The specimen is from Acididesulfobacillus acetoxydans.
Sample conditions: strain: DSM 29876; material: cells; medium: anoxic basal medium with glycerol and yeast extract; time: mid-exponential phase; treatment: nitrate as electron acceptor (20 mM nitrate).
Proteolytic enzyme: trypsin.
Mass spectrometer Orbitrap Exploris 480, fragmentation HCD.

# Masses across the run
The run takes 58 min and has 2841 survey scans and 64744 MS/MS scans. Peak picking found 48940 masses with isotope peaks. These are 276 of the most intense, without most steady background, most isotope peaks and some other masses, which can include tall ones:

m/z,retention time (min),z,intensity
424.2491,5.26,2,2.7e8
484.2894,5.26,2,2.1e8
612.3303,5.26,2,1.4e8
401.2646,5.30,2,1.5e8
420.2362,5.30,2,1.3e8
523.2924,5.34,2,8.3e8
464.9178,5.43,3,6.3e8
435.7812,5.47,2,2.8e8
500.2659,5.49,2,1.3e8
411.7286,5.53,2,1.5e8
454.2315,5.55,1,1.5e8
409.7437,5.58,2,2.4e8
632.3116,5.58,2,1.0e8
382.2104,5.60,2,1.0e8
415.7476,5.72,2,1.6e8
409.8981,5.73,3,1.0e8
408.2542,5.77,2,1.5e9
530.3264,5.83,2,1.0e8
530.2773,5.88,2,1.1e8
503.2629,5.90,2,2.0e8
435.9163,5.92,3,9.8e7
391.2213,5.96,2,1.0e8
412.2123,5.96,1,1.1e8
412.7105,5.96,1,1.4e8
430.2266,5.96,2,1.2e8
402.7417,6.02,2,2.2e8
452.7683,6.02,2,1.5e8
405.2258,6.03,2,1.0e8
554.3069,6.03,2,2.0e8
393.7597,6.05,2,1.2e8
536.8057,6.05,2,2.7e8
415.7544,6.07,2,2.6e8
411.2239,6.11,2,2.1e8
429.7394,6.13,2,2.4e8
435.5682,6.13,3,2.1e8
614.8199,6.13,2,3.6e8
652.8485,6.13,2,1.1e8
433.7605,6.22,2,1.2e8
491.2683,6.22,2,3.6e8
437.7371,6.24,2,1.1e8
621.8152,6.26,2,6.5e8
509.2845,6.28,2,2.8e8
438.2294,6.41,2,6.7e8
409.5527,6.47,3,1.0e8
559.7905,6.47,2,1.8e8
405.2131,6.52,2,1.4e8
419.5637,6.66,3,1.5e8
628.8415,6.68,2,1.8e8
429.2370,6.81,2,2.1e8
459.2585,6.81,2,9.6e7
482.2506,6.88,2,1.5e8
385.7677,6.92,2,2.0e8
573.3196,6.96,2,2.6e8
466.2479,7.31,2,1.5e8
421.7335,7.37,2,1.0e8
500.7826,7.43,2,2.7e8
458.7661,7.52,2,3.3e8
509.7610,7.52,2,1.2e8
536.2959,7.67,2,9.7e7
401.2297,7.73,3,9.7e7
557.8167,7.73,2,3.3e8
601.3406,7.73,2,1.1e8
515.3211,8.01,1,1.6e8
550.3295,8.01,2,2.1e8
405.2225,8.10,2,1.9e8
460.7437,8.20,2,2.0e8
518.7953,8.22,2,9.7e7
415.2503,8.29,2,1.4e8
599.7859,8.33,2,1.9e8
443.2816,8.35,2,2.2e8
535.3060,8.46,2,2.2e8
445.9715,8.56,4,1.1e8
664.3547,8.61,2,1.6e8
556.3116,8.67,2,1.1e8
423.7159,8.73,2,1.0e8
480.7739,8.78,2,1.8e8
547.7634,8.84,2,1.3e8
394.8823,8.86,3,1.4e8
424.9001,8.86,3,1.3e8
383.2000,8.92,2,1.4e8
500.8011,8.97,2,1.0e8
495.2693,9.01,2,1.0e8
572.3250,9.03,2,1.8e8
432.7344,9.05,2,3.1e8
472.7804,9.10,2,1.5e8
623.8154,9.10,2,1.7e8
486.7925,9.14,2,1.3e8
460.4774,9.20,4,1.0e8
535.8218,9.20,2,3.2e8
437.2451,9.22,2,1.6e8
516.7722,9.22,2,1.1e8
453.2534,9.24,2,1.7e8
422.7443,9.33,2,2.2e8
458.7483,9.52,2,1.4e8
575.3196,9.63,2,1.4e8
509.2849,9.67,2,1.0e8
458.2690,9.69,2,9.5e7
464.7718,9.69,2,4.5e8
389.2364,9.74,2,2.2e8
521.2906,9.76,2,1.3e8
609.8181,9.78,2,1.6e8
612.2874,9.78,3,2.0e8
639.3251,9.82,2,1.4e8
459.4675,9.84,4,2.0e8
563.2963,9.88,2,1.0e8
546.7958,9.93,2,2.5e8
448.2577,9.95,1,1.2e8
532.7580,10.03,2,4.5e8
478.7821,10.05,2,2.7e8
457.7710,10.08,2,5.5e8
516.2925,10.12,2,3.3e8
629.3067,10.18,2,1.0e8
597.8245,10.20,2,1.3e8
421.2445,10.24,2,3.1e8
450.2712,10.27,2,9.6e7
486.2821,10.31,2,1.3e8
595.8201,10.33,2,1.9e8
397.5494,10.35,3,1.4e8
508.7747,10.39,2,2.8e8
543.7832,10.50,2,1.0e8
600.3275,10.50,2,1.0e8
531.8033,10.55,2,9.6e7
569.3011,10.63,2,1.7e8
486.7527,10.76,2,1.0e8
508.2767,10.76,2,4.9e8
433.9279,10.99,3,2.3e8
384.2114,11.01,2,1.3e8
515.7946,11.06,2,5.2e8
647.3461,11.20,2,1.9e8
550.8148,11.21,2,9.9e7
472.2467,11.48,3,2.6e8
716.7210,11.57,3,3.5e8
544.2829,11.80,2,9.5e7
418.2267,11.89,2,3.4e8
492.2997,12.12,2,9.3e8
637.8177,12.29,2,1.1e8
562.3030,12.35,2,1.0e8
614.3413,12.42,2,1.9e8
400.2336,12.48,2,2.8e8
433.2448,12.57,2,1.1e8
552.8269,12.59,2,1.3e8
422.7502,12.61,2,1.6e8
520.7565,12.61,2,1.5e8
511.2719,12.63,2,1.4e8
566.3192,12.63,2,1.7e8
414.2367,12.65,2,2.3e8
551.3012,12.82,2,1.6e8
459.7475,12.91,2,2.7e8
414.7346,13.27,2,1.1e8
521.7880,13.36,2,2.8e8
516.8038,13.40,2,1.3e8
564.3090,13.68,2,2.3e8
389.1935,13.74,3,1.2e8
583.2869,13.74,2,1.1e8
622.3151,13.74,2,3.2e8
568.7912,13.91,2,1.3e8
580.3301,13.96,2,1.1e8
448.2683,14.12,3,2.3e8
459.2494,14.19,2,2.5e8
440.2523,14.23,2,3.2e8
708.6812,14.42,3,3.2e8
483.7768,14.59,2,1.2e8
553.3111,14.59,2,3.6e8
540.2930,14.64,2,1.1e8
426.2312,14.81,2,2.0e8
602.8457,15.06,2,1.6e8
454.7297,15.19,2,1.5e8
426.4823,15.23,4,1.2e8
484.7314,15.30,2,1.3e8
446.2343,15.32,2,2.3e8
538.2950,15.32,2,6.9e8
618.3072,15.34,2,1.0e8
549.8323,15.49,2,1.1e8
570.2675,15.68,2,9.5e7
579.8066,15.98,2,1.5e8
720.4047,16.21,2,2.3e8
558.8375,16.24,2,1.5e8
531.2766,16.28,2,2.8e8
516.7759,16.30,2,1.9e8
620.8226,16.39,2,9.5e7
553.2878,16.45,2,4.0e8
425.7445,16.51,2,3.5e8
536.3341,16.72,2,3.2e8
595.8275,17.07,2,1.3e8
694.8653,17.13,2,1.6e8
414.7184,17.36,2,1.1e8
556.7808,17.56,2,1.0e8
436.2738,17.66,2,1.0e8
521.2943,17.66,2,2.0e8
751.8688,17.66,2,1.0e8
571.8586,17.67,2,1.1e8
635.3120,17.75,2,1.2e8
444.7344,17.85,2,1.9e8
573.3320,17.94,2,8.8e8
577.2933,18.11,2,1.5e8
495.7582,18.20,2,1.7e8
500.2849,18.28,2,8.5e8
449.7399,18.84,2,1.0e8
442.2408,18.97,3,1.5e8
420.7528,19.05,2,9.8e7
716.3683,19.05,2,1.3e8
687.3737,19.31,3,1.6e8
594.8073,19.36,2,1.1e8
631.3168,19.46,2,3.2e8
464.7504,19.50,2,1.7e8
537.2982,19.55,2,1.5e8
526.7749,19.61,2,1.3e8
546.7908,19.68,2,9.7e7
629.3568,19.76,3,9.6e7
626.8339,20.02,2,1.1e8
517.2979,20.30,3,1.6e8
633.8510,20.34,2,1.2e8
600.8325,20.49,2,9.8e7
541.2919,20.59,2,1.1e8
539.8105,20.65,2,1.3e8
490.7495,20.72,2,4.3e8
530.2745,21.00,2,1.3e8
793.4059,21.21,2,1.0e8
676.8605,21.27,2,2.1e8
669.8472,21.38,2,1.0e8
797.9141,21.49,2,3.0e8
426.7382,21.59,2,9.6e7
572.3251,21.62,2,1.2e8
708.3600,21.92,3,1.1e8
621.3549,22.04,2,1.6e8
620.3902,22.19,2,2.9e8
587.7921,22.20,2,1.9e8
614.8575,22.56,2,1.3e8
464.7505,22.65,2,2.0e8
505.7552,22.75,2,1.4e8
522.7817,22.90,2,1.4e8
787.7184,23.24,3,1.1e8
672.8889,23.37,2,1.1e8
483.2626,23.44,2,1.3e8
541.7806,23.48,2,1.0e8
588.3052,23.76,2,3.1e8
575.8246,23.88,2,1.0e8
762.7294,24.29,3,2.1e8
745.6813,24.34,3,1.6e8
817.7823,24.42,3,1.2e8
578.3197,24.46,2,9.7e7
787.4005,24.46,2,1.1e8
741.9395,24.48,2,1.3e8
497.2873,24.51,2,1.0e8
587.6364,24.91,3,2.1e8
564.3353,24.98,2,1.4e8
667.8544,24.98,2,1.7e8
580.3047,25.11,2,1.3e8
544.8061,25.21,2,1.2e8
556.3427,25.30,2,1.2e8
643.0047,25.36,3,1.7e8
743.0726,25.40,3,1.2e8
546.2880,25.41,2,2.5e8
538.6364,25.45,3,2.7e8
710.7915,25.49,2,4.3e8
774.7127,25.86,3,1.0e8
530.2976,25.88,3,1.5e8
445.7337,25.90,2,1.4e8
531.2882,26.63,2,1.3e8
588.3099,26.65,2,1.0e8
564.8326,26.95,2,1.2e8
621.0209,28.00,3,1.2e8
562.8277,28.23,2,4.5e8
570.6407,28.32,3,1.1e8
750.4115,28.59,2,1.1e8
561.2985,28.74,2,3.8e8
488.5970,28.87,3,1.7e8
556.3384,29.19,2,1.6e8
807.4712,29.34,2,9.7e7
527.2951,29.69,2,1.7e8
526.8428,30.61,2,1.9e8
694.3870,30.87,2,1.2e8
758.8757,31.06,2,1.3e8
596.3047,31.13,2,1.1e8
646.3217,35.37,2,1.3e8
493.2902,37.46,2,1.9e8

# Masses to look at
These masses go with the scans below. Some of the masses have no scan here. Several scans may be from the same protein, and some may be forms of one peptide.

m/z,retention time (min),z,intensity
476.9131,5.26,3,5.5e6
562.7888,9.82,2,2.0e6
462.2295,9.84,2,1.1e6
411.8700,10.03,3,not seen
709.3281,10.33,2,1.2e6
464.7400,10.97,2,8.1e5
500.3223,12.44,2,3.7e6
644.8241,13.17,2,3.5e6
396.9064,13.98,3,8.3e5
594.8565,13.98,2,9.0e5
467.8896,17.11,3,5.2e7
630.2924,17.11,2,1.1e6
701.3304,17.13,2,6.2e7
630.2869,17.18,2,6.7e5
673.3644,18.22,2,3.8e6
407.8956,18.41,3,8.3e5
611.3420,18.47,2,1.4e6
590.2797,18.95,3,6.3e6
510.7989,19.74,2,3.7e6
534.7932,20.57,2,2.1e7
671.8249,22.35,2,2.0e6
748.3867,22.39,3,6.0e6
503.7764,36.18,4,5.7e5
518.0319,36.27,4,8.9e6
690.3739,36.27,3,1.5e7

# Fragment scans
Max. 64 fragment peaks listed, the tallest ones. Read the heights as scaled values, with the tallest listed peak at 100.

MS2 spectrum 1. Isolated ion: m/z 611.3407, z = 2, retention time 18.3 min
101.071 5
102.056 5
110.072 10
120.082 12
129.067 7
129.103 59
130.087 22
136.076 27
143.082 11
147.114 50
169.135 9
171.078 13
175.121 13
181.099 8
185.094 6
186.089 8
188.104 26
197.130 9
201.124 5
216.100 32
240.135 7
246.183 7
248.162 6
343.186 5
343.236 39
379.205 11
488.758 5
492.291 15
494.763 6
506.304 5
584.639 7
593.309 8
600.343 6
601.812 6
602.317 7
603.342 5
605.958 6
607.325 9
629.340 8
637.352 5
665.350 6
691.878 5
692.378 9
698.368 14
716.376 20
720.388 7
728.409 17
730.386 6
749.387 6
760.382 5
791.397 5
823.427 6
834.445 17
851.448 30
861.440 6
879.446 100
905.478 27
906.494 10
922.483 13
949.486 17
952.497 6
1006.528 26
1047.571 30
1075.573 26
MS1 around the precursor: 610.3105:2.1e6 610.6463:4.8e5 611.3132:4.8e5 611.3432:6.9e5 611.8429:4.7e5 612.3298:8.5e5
Marked peaks:
y1 +K 147.114
y2 +V 246.183
y3 +P 343.236
y4 +Y 506.304
y8 952.497
b5 629.340
b6 +S 716.376
b7 +Y 879.446
b8^2 +P 488.758
b9 +V 1075.573
y1-H2O 129.103
y1-NH3 130.087
b6-H2O 698.368
b7-H2O 861.440
a7 851.448
a9 1047.571
imm(Y) 136.076
Putative peptide: IRDIMSYPVK
Est. probability: 99%

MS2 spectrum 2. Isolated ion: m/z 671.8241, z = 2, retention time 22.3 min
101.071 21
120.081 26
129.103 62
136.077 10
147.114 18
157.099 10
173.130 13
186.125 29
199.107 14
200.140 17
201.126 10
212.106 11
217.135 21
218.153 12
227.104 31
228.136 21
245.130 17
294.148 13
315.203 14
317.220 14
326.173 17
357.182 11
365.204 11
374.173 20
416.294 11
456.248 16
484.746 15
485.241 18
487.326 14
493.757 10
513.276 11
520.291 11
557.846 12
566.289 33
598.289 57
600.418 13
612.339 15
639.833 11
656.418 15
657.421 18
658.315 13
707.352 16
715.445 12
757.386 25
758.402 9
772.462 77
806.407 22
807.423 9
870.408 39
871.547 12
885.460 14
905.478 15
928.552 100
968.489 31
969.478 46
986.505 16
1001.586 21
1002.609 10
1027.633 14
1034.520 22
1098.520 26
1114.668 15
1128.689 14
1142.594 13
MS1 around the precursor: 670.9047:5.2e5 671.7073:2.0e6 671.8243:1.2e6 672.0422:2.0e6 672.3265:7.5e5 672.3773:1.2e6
Marked peaks:
y1 +K 147.114
y2 +M[Oxidation] 294.148
y7 870.408
y8 +V 969.478
y8^2 485.241
y9 +E 1098.520
y10^2 +P 598.289
b2 +FP 245.130
b3 +E 374.173
y1-H2O 129.103
y7-CH4SO 806.407
y8-CH4SO 905.478
y9-CH4SO 1034.520
y10-CH4SO^2 566.289
a2 217.135
int. PEV 326.173
imm(F) 120.081
imm(Y) 136.077
Putative peptide: FPEVYNEGLM[Oxidation]K
Est. probability: 99%
Probably mixed in: GKTQENVQTVGVGDIAVVAK (3+, m/z 671.71): b2 186.125, y2 218.153, y3 317.220, y5 487.326, b6 658.315, b7 757.386, y8 772.462, y10 928.552, b11 1142.594

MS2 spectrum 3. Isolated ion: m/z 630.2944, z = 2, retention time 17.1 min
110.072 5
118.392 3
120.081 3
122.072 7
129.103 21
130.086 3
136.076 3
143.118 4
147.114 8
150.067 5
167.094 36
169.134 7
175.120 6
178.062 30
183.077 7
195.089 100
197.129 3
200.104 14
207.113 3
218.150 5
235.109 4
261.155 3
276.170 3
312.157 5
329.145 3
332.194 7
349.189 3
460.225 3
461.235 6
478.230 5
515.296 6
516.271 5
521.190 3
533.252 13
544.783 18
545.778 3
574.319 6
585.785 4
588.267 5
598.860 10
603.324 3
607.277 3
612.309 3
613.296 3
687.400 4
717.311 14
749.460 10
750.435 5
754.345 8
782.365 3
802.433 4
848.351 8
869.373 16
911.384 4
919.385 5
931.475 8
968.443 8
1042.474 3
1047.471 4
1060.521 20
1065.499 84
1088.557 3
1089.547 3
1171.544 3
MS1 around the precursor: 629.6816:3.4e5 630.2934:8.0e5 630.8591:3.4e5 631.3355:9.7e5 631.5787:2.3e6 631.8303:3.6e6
Marked peaks:
y1 +K 147.114
y2 +A 218.150
y3 +M 349.189
y4 +E 478.230
y5 +E 607.277
y6 +F 754.345
y7 +D 869.373
y8 +V 968.443
y9 +P 1065.499
y9^2 533.252
b2 +GH 195.089
b8 911.384
y1-H2O 129.103
y1-NH3 130.086
y4-H2O 460.225
y9-H2O 1047.471
a2 167.094
int. PV-CO 169.134
int. PV 197.129
int. PVD 312.157
int. DFEE 521.190
int. PVDFE 588.267
int. PVDFEE 717.311
imm(H) 110.072
imm(F) 120.081
Putative peptide: GHPVDFEEMAK
Est. probability: 99%

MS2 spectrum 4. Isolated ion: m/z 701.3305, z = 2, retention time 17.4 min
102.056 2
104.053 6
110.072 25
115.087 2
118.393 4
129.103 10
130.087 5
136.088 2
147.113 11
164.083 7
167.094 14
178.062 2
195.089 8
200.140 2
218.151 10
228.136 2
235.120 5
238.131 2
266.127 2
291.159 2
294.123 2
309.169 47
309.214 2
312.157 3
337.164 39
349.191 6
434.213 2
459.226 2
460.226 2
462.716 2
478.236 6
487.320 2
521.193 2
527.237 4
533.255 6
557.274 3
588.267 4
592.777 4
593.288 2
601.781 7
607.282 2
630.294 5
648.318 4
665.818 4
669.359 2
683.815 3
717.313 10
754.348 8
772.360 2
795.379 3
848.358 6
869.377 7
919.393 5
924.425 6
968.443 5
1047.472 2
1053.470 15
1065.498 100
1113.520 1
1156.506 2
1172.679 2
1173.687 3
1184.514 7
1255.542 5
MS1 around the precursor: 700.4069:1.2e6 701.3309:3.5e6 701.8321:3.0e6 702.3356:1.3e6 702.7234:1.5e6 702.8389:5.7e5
Against scan 3, the neutral mass is about 142.07 Da heavier. The two peak together, so the shorter may have broken off the longer in the ion source. Recurring here: that scan's y3, y4, y5, y6, y7, y8, y9 and y9^2. Moved by the same mass: scan 3's b2 to 337.164 (b4 here), b8 to 1053.470 (b10 here).
Marked peaks:
y1 +K 147.113
y2 +A 218.151
y3 +M 349.191
y4 +E 478.236
y5 +E 607.282
y6 +F 754.348
y7 +D 869.377
y8 +V 968.443
y9 +P 1065.498
y9^2 533.255
y10^2 +H 601.781
y11^2 +G 630.294
y12^2 +A 665.818
b4 337.164
b5 +P 434.213
b7 +VD 648.318
b8 +F 795.379
b9 +E 924.425
b9^2 462.716
b10 +E 1053.470
b10^2 527.237
b11 +M 1184.514
b12 +A 1255.542
y1-H2O 129.103
y1-NH3 130.087
y2-H2O 200.140
y4-H2O 460.226
y10-H2O^2 592.777
a2 115.087
a4 309.169
int. GH-CO 167.094
int. GH 195.089
int. HP 235.120
int. AGH 266.127
int. PVD 312.157
int. PVDF 459.226
int. DFEE 521.193
int. PVDFE 588.267
int. PVDFEE 717.313
imm(E) 102.056
imm(M) 104.053
imm(H) 110.072
Putative peptide: AAGHPVDFEEMAK
Est. probability: 99%

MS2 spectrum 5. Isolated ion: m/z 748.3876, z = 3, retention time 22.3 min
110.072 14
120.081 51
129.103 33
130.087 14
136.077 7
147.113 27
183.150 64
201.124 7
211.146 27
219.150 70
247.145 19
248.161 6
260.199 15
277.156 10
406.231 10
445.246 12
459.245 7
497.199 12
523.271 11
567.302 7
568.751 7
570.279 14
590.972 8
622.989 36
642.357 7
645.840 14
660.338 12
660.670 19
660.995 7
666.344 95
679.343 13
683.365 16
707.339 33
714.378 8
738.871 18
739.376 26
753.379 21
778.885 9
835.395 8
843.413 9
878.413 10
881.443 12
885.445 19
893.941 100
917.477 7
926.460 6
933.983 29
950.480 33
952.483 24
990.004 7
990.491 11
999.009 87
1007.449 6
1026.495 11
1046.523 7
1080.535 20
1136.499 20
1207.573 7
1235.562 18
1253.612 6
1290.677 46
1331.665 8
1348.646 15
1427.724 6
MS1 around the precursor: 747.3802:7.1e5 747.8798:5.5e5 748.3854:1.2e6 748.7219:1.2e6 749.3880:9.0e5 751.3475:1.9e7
Marked peaks:
y1 +K 147.113
y2 +T 248.161
y4 +SA 406.231
y6 +PY 666.344
y7 +S 753.379
y8 +Q 881.443
y9 +A 952.483
y10 +Q 1080.535
y12 +PL 1290.677
y12^2 645.840
y13 +H 1427.724
y13^2 714.378
y14^2 +E 778.885
y15^2 +E 843.413
y16^2 +T 893.941
y17^2 +I 950.480
y18^2 +P 999.009
b2 +FV 247.145
y1-H2O 129.103
y1-NH3 130.087
y18-H2O^2 990.004
y18-NH3^2 990.491
a2 219.150
int. PI-CO 183.150
int. PI 211.146
int. TEEH 497.199
int. PITEE 570.279
int. PITEEH 707.339
imm(H) 110.072
imm(F) 120.081
imm(Y) 136.077
Putative peptide: FVPITEEHPLQAQSPYSATK
Est. probability: 99%

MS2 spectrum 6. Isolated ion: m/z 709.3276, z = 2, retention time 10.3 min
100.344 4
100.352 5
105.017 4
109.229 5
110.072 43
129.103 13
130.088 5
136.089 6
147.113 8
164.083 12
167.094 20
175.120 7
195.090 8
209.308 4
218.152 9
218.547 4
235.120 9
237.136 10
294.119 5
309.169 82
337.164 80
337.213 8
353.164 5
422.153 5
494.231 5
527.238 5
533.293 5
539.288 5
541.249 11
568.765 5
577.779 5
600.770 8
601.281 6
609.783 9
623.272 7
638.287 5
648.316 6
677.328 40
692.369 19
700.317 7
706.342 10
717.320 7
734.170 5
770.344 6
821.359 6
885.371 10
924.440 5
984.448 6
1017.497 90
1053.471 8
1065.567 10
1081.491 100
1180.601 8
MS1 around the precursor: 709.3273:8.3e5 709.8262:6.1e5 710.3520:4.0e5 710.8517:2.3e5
Against scan 4, this peptide measures about 15.99 Da heavier. Shared peaks include scan 4's b4, b7, b9, b10, b10^2, y1 and y2. Moved by the same mass: scan 4's y4 to 494.231, y5 to 623.272, y6 to 770.344, y7 to 885.371, y8 to 984.448.
Marked peaks:
y1 +K 147.113
y2 +A 218.152
y4 +EM[Oxidation] 494.231
y5 +E 623.272
y6 +F 770.344
y7 +D 885.371
y8 +V 984.448
y9 +P 1081.491
y9^2 541.249
y10^2 +H 609.783
y11^2 +G 638.287
b4 337.164
b6 +PV 533.293
b7 +D 648.316
b9 +FE 924.440
b10 +E 1053.471
b10^2 527.238
y1-H2O 129.103
y1-NH3 130.088
y6-CH4SO 706.342
y9-CH4SO 1017.497
y10-CH4SO^2 577.779
y10-H2O^2 600.770
a4 309.169
prec-CH4SO^2 677.328
prec-H2O^2 700.317
int. GH-CO 167.094
int. GH 195.090
int. HP 235.120
imm(H) 110.072
Putative peptide: AAGHPVDFEEM[Oxidation]AK
Est. probability: 99%

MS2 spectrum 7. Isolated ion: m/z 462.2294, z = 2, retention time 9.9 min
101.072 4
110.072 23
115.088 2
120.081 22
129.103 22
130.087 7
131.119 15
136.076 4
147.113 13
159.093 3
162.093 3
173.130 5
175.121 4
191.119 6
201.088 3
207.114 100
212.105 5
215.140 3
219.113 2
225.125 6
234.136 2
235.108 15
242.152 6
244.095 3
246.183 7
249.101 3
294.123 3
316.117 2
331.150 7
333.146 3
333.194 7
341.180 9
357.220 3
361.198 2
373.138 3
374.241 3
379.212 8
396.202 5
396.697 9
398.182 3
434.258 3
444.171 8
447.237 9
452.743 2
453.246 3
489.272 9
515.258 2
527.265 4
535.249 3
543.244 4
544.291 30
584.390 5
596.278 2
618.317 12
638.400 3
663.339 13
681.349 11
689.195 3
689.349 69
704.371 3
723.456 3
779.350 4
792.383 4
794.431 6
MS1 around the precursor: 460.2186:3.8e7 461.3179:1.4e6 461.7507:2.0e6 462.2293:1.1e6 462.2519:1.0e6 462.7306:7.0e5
Marked peaks:
y1 +K 147.113
y2 +V 246.183
y3 +Q 374.241
y4 +D 489.272
y5 +E 618.317
y6 +A 689.349
b2 +SF 235.108
y1-H2O 129.103
y1-NH3 130.087
y3-NH3 357.220
a2 207.114
int. FA-CO 191.119
int. AE 201.088
int. FA 219.113
int. DQ 244.095
int. AED 316.117
int. EDQ 373.138
int. AEDQ 444.171
imm(Q) 101.072
imm(F) 120.081
Putative peptide: SFAEDQVK
Est. probability: 99%

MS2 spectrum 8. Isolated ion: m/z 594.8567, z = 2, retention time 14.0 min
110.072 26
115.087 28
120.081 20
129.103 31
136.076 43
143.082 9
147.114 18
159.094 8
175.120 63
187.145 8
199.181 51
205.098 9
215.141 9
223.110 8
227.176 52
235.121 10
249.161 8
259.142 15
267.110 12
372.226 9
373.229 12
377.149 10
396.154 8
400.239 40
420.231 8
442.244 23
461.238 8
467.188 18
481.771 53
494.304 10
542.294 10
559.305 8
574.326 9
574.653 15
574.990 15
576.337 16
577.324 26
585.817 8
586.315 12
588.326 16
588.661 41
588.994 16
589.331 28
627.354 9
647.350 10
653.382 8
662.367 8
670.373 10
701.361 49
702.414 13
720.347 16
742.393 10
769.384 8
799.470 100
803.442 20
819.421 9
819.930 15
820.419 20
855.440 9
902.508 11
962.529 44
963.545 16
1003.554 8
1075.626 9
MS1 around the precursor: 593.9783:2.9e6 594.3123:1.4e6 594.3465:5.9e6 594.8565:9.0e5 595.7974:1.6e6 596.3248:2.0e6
Marked peaks:
y1 +K 147.114
y4 +QEG 461.238
y5 +K 589.331
y6 +L 702.414
y7 +P 799.470
y7^2 400.239
y8 +Y 962.529
y8^2 481.771
y9 +L 1075.626
b2 +IL 227.176
y1-H2O 129.103
b3-H2O 372.226
a2 199.181
imm(Y) 136.076
Putative peptide: ILYPLKQEGK
Est. probability: 99%
Probably mixed in: SVTVGVVSATNR (2+, m/z 595.33): y1 175.120, y6 647.350, y8 803.442, y9 902.508, y10 1003.554

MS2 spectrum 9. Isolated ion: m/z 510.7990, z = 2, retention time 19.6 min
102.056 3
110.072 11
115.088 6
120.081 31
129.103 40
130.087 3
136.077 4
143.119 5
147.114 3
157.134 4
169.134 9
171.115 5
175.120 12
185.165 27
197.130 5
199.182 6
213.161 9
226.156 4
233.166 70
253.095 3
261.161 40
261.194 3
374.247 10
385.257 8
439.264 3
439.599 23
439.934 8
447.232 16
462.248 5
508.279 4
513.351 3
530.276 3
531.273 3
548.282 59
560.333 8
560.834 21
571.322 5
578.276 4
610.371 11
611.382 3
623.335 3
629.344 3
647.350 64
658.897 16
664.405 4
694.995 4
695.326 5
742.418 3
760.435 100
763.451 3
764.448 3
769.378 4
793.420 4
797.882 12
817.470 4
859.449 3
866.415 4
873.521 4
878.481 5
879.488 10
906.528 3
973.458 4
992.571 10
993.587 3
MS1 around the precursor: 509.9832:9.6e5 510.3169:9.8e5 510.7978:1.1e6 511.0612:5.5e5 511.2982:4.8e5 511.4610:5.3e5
Marked peaks:
y1 +R 175.120
y4 +GTN 447.232
y5 +T 548.282
y6 +V 647.350
y7 +I 760.435
y8 +I 873.521
b2 +FI 261.161
b3 +I 374.247
y5-H2O 530.276
y6-H2O 629.344
y7-H2O 742.418
a2 233.166
imm(F) 120.081
Putative peptide: FIIVTGTNR
Est. probability: 99%
Probably mixed in: LVPVKLDSYKPLR (3+, m/z 509.98): b2 213.161, y3 385.257, y4 513.351, y6 763.451, y7 878.481

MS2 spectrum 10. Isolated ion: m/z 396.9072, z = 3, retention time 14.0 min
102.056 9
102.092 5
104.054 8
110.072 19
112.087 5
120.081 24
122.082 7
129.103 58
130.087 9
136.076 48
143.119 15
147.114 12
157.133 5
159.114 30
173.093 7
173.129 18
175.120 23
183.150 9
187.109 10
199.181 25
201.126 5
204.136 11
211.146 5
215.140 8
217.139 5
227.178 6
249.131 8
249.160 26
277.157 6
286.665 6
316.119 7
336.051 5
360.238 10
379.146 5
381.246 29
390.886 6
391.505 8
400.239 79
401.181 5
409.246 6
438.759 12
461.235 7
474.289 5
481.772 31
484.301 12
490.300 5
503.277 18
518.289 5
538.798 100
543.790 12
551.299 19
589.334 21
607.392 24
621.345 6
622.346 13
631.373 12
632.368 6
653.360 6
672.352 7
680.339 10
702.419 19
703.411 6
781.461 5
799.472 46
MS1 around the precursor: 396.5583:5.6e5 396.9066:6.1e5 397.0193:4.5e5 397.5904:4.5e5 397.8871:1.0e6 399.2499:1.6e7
Same neutral mass as scan 8, in a different charge state and at about the same time. Recurring here: that scan's b2, y1, y4, y5, y6, y7, y7^2 and y8^2.
Marked peaks:
y1 +K 147.114
y2 +G 204.136
y4 +QE 461.235
y5 +K 589.334
y6 +L 702.419
y7 +P 799.472
y7^2 400.239
y8^2 +Y 481.772
b2 +IL 227.178
y1-H2O 129.103
y1-NH3 130.087
y2-NH3 187.109
y7-H2O 781.461
a2 199.181
imm(E) 102.056
imm(Y) 136.076
Putative peptide: ILYPLKQEGK
Est. probability: 99%

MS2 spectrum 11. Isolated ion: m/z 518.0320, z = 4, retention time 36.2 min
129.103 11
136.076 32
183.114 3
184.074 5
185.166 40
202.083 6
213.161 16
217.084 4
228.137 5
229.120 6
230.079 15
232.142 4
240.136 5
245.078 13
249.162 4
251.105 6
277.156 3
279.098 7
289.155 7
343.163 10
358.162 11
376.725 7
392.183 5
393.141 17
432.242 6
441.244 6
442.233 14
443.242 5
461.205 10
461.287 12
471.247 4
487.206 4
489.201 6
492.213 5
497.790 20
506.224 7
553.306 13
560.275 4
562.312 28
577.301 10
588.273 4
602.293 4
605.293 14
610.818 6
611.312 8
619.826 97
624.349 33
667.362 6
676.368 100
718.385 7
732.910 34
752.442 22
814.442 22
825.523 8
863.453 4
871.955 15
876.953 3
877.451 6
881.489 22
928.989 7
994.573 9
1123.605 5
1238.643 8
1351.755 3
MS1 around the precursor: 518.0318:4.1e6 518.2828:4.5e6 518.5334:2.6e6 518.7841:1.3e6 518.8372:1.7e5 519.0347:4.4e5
Marked peaks:
y2 +RG 232.142
y4 +TK 461.287
y5 +Y 624.349
y6 +K 752.442
y6^2 376.725
y7 +E 881.489
y7^2 441.244
y8 +L 994.573
y8^2 497.790
y9^2 +E 562.312
y10 +D 1238.643
y10^2 619.826
y11^2 +L 676.368
y12^2 +L 732.910
y13^2 +Y 814.442
y14^2 +D 871.955
b2 +VL 213.161
b4 +ND 442.233
b5 +Y 605.293
b6 +L 718.385
y7-H2O^2 432.242
y9-H2O^2 553.306
y10-H2O^2 610.818
y10-NH3^2 611.312
y11-H2O^2 667.362
b5-NH3 588.273
a2 185.166
a5 577.301
int. ND-CO 202.083
int. DE-CO 217.084
int. LN 228.137
int. LD 229.120
int. ND 230.079
int. DE 245.078
int. YL-CO 249.162
int. DY-CO 251.105
int. YL 277.156
int. DY 279.098
int. LND 343.163
int. LDE 358.162
int. DYL 392.183
int. NDY 393.141
int. LLDE 471.247
int. DELE 487.206
int. LNDY 506.224
imm(Y) 136.076
Putative peptide: VLNDYLLDELEKYTKRG
Est. probability: 99%

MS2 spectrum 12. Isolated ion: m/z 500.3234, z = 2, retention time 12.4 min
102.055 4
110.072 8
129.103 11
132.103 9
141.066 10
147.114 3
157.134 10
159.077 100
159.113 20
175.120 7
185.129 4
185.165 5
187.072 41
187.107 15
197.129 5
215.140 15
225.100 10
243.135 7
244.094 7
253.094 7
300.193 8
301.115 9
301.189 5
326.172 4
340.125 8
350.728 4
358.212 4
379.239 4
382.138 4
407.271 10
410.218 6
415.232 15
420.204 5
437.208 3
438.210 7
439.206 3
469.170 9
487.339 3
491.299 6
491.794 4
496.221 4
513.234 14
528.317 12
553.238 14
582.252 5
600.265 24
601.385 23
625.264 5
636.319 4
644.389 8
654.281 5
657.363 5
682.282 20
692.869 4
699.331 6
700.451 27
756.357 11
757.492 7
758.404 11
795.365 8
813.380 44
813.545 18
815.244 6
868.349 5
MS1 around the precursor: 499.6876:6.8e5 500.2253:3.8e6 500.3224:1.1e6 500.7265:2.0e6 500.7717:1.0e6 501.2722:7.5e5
Marked peaks:
y1 +K 147.114
y4 +ALR 487.339
y5 +N 601.385
y5^2 301.189
y6 +V 700.451
y6^2 350.728
y7 +I 813.545
y7^2 407.271
b2 +SV 187.107
b3 +I 300.193
y1-H2O 129.103
a2 159.113
Putative peptide: SVIVNALRK
Est. probability: 99%
Probably mixed in: ELTEIGGPGK (2+, m/z 500.77): b2 243.135, y4 358.212, y5 415.232, y6 528.317, y7 657.363

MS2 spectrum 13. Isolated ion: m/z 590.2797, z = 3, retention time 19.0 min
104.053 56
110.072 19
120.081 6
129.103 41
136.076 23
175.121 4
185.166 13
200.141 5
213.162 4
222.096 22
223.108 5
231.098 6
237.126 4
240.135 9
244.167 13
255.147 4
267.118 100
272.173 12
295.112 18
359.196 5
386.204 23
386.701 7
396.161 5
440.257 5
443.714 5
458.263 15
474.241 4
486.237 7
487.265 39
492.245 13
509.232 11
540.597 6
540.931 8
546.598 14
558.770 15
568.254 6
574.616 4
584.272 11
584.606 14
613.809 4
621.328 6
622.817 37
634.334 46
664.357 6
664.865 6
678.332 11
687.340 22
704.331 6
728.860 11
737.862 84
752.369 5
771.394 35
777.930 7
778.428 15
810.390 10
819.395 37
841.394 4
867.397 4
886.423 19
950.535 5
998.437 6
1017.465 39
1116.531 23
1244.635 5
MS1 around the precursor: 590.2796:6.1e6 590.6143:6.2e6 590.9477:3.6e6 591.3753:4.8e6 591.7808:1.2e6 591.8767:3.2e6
Marked peaks:
y1 +R 175.121
y2 +P 272.173
y4 +TN 487.265
y5 +F 634.334
y6 +H 771.394
y6^2 386.204
y7 +D 886.423
y7^2 443.714
y8 +M 1017.465
y8^2 509.232
y9 +V 1116.531
y9^2 558.770
y10 +K 1244.635
y10^2 622.817
y11^2 +E 687.340
y12^2 +T 737.862
y12^3 492.245
y13^2 +Y 819.395
y13^3 546.598
b2 +MY 295.112
b3 +T 396.161
b6 +EKV 752.369
b8 +MD 998.437
b9^2 +H 568.254
y2-NH3 255.147
y10-H2O^2 613.809
y11-H2O^2 678.332
y12-H2O^2 728.860
y13-H2O^2 810.390
a2 267.118
prec-H2O^3 584.272
prec-NH3^3 584.606
int. TE 231.098
int. TEK 359.196
int. TEKV 458.263
int. KVMD 474.241
imm(M) 104.053
imm(H) 110.072
imm(F) 120.081
imm(Y) 136.076
Putative peptide: MYTEKVMDHFTNPR
Est. probability: 99%

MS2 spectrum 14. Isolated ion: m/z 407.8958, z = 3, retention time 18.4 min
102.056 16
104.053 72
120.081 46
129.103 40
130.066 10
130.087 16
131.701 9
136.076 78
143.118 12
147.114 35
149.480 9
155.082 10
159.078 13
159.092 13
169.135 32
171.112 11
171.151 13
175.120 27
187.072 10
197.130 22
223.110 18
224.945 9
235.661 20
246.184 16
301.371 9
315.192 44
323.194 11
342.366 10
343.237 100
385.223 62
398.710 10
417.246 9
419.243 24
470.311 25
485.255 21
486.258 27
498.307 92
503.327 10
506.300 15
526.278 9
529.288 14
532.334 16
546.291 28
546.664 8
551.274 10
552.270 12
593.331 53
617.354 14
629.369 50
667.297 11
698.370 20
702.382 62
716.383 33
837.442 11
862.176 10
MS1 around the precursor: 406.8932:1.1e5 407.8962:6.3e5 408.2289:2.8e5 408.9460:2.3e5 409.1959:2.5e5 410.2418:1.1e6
The same neutral mass as scan 1, at another charge and at about the same time. Shared peaks include scan 1's b6, y1, y2, y3 and y4.
Marked peaks:
y1 +K 147.114
y2 +V 246.184
y3 +P 343.237
y4 +Y 506.300
y5 +S 593.331
b3 +IRD 385.223
b4 +I 498.307
b6 +MS 716.383
y1-H2O 129.103
y1-NH3 130.087
y9-NH3^2 546.291
b6-H2O 698.370
b9-H2O^2 529.288
a4 470.311
int. PV-CO 169.135
int. PV 197.130
imm(M) 104.053
imm(Y) 136.076
Putative peptide: IRDIMSYPVK
Est. probability: 99%

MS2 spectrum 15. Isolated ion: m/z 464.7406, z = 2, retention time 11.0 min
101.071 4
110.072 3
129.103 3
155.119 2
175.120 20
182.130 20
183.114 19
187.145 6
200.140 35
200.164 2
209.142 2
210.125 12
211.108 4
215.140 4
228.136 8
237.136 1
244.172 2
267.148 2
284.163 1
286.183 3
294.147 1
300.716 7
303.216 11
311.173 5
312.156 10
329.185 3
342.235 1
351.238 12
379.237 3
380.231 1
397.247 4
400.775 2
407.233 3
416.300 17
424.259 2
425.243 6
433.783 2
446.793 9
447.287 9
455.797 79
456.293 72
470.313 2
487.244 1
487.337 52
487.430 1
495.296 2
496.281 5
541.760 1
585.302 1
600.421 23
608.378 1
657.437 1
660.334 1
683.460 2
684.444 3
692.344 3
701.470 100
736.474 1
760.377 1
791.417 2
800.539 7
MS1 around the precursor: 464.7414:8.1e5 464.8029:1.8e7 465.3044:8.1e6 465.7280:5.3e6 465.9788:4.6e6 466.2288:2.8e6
Marked peaks:
y1 +R 175.120
y6 692.344
y7 +V 791.417
b2 +HV 237.136
a2 209.142
imm(H) 110.072
Putative peptide: HVDIASMR
Est. probability: 90%
Probably mixed in: QVTLAIKR (2+, m/z 464.80): b2 228.136, y2 303.216, b3 329.185, y3 416.300, y4 487.337, y5 600.421, y6 701.470, y7 800.539

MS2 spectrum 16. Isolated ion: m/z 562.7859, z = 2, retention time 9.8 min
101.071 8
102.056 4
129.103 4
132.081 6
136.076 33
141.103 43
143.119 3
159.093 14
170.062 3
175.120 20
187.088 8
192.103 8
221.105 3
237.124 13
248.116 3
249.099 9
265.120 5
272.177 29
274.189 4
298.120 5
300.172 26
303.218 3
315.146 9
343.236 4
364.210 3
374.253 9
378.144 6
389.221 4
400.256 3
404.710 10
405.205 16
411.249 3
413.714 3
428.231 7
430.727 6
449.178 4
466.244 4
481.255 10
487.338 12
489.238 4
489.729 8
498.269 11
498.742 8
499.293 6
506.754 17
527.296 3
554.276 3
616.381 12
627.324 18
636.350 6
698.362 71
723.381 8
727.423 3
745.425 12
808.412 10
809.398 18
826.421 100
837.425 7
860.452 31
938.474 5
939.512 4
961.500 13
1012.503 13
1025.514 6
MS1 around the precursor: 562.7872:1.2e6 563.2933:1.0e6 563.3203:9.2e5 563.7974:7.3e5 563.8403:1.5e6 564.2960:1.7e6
Marked peaks:
y1 +R 175.120
y3 +YQ 466.244
y5 +GL 636.350
y6 +S 723.381
y7 +N 837.425
y8 +T 938.474
y9 +S 1025.514
b5 489.238
prec-NH3^2 554.276
imm(Q) 101.071
imm(Y) 136.076
Putative peptide: VSTNSGLYQR
Est. probability: 90%
Probably mixed in: IWQAESHVR (2+, m/z 563.30): y2 274.189, b2 300.172, y3 411.249, b3 428.231, y5 627.324, y6 698.362, y7 826.421, y8 1012.503

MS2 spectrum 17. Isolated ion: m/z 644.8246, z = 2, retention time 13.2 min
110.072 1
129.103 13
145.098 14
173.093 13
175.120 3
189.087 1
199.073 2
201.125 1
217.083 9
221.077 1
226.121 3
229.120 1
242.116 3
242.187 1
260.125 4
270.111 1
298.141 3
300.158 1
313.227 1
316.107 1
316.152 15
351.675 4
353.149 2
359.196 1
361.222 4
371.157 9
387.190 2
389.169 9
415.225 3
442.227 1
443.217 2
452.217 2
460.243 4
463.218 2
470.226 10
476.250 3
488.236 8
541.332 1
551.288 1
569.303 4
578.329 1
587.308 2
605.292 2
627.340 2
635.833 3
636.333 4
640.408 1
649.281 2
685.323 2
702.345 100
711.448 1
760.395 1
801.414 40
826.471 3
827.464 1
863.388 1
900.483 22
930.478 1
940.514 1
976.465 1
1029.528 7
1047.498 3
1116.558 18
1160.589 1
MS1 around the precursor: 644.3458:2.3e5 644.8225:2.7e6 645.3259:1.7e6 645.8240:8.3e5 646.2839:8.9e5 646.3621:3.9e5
Marked peaks:
y1 +R 175.120
y3 +VS 361.222
y4 +D 476.250
y5 +E 605.292
y6 +P 702.345
y6^2 351.675
y7 +V 801.414
y8 +V 900.483
y9 +E 1029.528
y10 +S 1116.558
b2 +TA 173.093
b3 +S 260.125
b4 +E 389.169
b5 +V 488.236
b6 +V 587.308
y6-NH3 685.323
y8-NH3^2 442.227
b3-H2O 242.116
b4-H2O 371.157
b5-H2O 470.226
a2 145.098
a5 460.243
int. SE-CO 189.087
int. SE-H2O 199.073
int. EV-CO 201.125
int. SE 217.083
int. EV 229.120
int. SEV-H2O 298.141
int. SEV 316.152
int. ASEV 387.190
Putative peptide: TASEVVPEDVSR
Est. probability: 99%

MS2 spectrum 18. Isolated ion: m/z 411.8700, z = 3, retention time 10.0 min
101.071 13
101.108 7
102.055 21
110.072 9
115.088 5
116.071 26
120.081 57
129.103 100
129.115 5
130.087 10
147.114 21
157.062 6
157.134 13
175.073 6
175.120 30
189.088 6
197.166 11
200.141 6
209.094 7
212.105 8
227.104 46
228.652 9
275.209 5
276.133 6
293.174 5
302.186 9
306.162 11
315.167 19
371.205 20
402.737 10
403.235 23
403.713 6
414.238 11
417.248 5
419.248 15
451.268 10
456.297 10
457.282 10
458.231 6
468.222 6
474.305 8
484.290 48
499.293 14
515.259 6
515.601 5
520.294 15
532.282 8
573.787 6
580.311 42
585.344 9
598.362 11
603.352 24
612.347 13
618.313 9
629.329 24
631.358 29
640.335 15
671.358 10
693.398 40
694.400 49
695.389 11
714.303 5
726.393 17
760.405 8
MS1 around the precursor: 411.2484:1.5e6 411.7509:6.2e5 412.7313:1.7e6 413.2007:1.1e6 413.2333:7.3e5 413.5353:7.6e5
Marked peaks:
y1 +R 175.120
y2 +M 306.162
y3 +L 419.248
y4 +T 520.294
y9^2 573.787
b6 714.303
imm(E) 102.055
imm(R) 129.115
Putative peptide: SPRDEETLMR
Est. probability: 90%
Probably mixed in: VRDLFEQAKK (3+, m/z 411.91): y1 147.114, y2 275.209, b3 371.205, y4 474.305, b4 484.290, y5 603.352, b5 631.358, b6 760.405

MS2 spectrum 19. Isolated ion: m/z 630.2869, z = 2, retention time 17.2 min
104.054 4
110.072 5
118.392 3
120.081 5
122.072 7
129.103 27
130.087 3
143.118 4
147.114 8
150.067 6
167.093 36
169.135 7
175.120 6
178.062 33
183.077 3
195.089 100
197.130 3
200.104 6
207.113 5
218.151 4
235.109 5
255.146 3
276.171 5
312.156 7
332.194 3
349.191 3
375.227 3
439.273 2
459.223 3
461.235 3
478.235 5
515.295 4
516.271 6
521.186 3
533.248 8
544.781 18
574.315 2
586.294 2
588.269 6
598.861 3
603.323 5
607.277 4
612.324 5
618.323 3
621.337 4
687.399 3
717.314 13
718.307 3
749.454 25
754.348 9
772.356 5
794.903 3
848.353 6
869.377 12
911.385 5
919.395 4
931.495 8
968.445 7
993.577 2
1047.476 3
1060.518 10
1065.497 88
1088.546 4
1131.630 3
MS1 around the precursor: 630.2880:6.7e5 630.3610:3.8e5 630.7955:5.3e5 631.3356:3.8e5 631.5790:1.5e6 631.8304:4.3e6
The same precursor as scan 3 and at about the same time. The peaks in common include scan 3's y3, y4, y5, y6, y7, y8, y9 and y9^2.
Marked peaks:
y1 +K 147.114
y2 +A 218.151
y3 +M 349.191
y4 +E 478.235
y5 +E 607.277
y6 +F 754.348
y7 +D 869.377
y8 +V 968.445
y9 +P 1065.497
y9^2 533.248
b2 +GH 195.089
b8 911.385
y1-H2O 129.103
y1-NH3 130.087
y9-H2O 1047.476
a2 167.093
int. PV-CO 169.135
int. PV 197.130
int. PVD 312.156
int. PVDF 459.223
int. DFEE 521.186
int. PVDFE 588.269
int. PVDFEE 717.314
imm(M) 104.054
imm(H) 110.072
imm(F) 120.081
Putative peptide: GHPVDFEEMAK
Est. probability: 90%

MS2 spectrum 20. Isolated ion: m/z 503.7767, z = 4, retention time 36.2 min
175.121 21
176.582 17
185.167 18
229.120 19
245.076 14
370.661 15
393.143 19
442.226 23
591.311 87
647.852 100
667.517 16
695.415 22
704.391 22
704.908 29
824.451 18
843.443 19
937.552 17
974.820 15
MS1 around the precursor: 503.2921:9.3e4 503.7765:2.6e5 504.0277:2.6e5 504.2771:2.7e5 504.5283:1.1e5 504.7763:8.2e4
Relative to scan 11, this peptide measures about 57.02 Da lighter. The peaks in common include that scan's b4. Moved by the same mass, divided by the ion's charge: scan 11's y2 to 175.121 (y1 here), y6 to 695.415 (y5 here), y7 to 824.451 (y6 here), y8 to 937.552 (y7 here), y10^2 to 591.311 (y9^2 here).
Marked peaks:
y1 +R 175.121
y5 695.415
y6 +E 824.451
y7 +L 937.552
y9^2 +DE 591.311
y10^2 +L 647.852
y11^2 +L 704.391
y13^2 +DY 843.443
b4 442.226
a2 185.167
int. DE 245.076
Putative peptide: VLNDYLLDELEKYTKR
Est. probability: 99%

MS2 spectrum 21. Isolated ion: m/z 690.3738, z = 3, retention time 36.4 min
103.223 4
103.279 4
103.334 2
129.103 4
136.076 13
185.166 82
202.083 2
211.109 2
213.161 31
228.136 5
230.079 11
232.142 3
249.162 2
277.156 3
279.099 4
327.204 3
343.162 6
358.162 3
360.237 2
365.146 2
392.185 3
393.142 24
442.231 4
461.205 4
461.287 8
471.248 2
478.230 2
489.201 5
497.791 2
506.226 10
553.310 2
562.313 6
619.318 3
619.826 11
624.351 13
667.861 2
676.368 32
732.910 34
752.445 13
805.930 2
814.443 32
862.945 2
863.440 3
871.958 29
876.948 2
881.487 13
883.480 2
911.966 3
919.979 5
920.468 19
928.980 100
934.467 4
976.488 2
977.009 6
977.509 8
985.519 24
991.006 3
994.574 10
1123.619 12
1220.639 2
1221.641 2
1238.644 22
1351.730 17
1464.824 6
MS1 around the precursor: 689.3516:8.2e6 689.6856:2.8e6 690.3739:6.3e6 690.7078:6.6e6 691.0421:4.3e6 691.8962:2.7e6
The same neutral mass as scan 11, at another charge and at about the same time. Shared peaks include scan 11's y8^2, y9^2, y10, y10^2, y11^2, y12^2, y13^2 and y14^2.
Marked peaks:
y2 +RG 232.142
y3 +K 360.237
y4 +T 461.287
y5 +Y 624.351
y6 +K 752.445
y7 +E 881.487
y8 +L 994.574
y8^2 497.791
y9 +E 1123.619
y9^2 562.313
y10 +D 1238.644
y10^2 619.826
y11 +L 1351.730
y11^2 676.368
y12 +L 1464.824
y12^2 732.910
y13^2 +Y 814.443
y14^2 +D 871.958
y15^2 +N 928.980
y16^2 +L 985.519
b2 +VL 213.161
b3 +N 327.204
b4 +D 442.231
y9-H2O^2 553.310
y10-H2O 1220.639
y11-NH3^2 667.861
y13-NH3^2 805.930
y14-H2O^2 862.945
y14-NH3^2 863.440
y15-H2O^2 919.979
y15-NH3^2 920.468
y16-NH3^2 977.009
a2 185.166
int. ND-CO 202.083
int. LN 228.136
int. ND 230.079
int. YL-CO 249.162
int. YL 277.156
int. DY 279.099
int. LND 343.162
int. LDE 358.162
int. DYL 392.185
int. NDY 393.142
int. LLDE 471.248
int. LNDY 506.226
imm(Y) 136.076
y16-NH3^2 isotope 977.509
y10-H2O isotope 1221.641
Putative peptide: VLNDYLLDELEKYTKRG
Est. probability: 99%

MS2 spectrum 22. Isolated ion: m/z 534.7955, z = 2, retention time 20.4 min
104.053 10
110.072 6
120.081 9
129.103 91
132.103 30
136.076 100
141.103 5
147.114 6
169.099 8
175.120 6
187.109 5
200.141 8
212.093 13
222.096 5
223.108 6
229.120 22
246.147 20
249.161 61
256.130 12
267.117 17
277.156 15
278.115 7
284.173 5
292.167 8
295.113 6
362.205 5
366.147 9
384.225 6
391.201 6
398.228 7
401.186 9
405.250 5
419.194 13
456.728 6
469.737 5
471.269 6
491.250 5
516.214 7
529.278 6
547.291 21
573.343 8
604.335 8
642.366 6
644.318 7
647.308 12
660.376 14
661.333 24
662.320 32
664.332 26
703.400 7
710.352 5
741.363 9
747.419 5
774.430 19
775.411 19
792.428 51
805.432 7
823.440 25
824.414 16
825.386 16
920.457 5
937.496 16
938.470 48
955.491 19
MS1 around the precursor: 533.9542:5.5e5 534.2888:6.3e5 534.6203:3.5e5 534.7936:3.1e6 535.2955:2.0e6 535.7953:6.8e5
Marked peaks:
y1 +L 132.103
y2 +N 246.147
y6 664.332
y7 +K 792.428
y8 +Y 955.491
b2 +LY 277.156
b3 +K 405.250
b5 +PA 573.343
b6 +S 660.376
b7 +Y 823.440
y2-NH3 229.120
y3-H2O 391.201
y6-NH3 647.308
y7-NH3 775.411
y8-NH3 938.470
y8-NH3^2 469.737
b6-H2O 642.366
b7-H2O 805.432
b8-NH3 920.457
a2 249.161
int. PA-CO 141.103
int. PA 169.099
int. PAS 256.130
int. YN 278.115
int. YK 292.167
int. KPAS 384.225
int. PASY 419.194
imm(Y) 136.076
Putative peptide: LYKPASYNL
Est. probability: 99%

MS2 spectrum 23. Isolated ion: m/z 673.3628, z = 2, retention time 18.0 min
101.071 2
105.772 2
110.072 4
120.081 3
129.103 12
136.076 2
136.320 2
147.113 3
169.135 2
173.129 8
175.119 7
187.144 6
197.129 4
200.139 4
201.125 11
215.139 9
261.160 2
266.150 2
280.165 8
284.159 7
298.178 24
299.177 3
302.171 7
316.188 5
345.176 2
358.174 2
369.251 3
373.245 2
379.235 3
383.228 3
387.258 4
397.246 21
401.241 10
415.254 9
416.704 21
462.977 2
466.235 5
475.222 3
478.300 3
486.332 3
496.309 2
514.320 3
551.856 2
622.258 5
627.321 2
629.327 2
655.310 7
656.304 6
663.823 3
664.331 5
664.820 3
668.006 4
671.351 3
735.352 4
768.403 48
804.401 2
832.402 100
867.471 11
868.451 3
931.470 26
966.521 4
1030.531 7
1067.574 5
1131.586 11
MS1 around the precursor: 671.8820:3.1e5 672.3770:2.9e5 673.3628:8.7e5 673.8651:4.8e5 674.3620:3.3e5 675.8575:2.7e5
Marked peaks:
y1 +R 175.119
y5 475.222
y6 +M[Oxidation] 622.258
y7 +I 735.352
y8 +P 832.402
y8^2 416.704
y9 +V 931.470
y9^2 466.235
y10 +V 1030.531
y11 +T 1131.586
b2 +IT 215.139
b3 +T 316.188
b4 +V 415.254
b5 +V 514.320
y7-CH4SO 671.351
y8-CH4SO 768.403
y9-CH4SO 867.471
b2-H2O 197.129
b3-H2O 298.178
b4-H2O 397.246
b5-H2O 496.309
a2 187.144
a4 387.258
a5 486.332
int. TV-CO 173.129
int. TV 201.125
int. TTV-H2O 284.159
int. TTV 302.171
int. TTVV 401.241
Putative peptide: ITTVVPIM[Oxidation]GGGER
Est. probability: 99%

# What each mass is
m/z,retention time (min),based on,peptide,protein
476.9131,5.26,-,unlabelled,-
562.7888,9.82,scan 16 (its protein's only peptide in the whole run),VSTNSGLYQR,Altronate hydrolase (A0A8S0WIC2) (rests on one peptide)
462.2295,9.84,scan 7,SFAEDQVK,Nitroreductase family (A0A8S0X4P0)
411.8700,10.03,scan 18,SPRDEETLMR,Alanine-tRNA ligase (A0A8S0Y3H2)
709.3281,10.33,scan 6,AAGHPVDFEEM[Oxidation]AK,codY
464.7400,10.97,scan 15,HVDIASMR,Alanine-tRNA ligase (A0A8S0Y3H2)
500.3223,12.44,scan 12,SVIVNALRK,codY
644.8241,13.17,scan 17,TASEVVPEDVSR,Alanine-tRNA ligase (A0A8S0Y3H2)
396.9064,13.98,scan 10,ILYPLKQEGK,Molybdopterin oxidoreductase (A0A8S0Y3Z7)
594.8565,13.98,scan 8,ILYPLKQEGK,Molybdopterin oxidoreductase (A0A8S0Y3Z7)
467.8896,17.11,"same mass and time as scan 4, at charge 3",AAGHPVDFEEMAK,codY
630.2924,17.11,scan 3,GHPVDFEEMAK,codY
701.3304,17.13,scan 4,AAGHPVDFEEMAK,codY
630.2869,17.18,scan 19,GHPVDFEEMAK,codY
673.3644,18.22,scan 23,ITTVVPIM[Oxidation]GGGER,codY
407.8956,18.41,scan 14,IRDIMSYPVK,Alanine-tRNA ligase (A0A8S0Y3H2)
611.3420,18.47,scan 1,IRDIMSYPVK,Alanine-tRNA ligase (A0A8S0Y3H2)
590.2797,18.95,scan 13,MYTEKVMDHFTNPR,"NIF system FeS cluster assembly, NifU-like (A0A8S0Y335)"
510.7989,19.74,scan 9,FIIVTGTNR,Nitroreductase family (A0A8S0X4P0)
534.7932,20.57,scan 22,LYKPASYNL,"NAD dependent epimerase/dehydratase, LLPSF_EDH_00030 family (A0A8S0Y0I8)"
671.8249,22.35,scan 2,FPEVYNEGLM[Oxidation]K,codY
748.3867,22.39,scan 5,FVPITEEHPLQAQSPYSATK,"NAD dependent epimerase/dehydratase, LLPSF_EDH_00030 family (A0A8S0Y0I8)"
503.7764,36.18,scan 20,VLNDYLLDELEKYTKR,codY
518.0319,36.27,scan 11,VLNDYLLDELEKYTKRG,codY
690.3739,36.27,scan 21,VLNDYLLDELEKYTKRG,codY

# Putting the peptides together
- Scans 1, 14, 15, 17 and 18: 4 peptides of Alanine-tRNA ligase (DEACI_2567, A0A8S0Y3H2). These scans cover residues 55-66, 309-318, 537-544 and 836-845 of its 859 residues.
- Scans 2, 3, 4, 6, 11, 12, 19, 20, 21 and 23: 7 peptides of Global transcriptional regulator CodY (codY, A0A8S0XCK3). These scans cover residues 18-30, 73-83, 112-124, 217-225 and 246-262 of its 262 residues.
- Scans 5 and 22: 2 peptides of NAD dependent epimerase/dehydratase, LLPSF_EDH_00030 family (DEACI_2051, A0A8S0Y0I8). These scans cover residues 184-203 and 375-383 of its 383 residues.
- Scans 7 and 9: 2 peptides of Nitroreductase family (DEACI_1603, A0A8S0X4P0). These scans cover residues 45-53 and 108-115 of its 157 residues.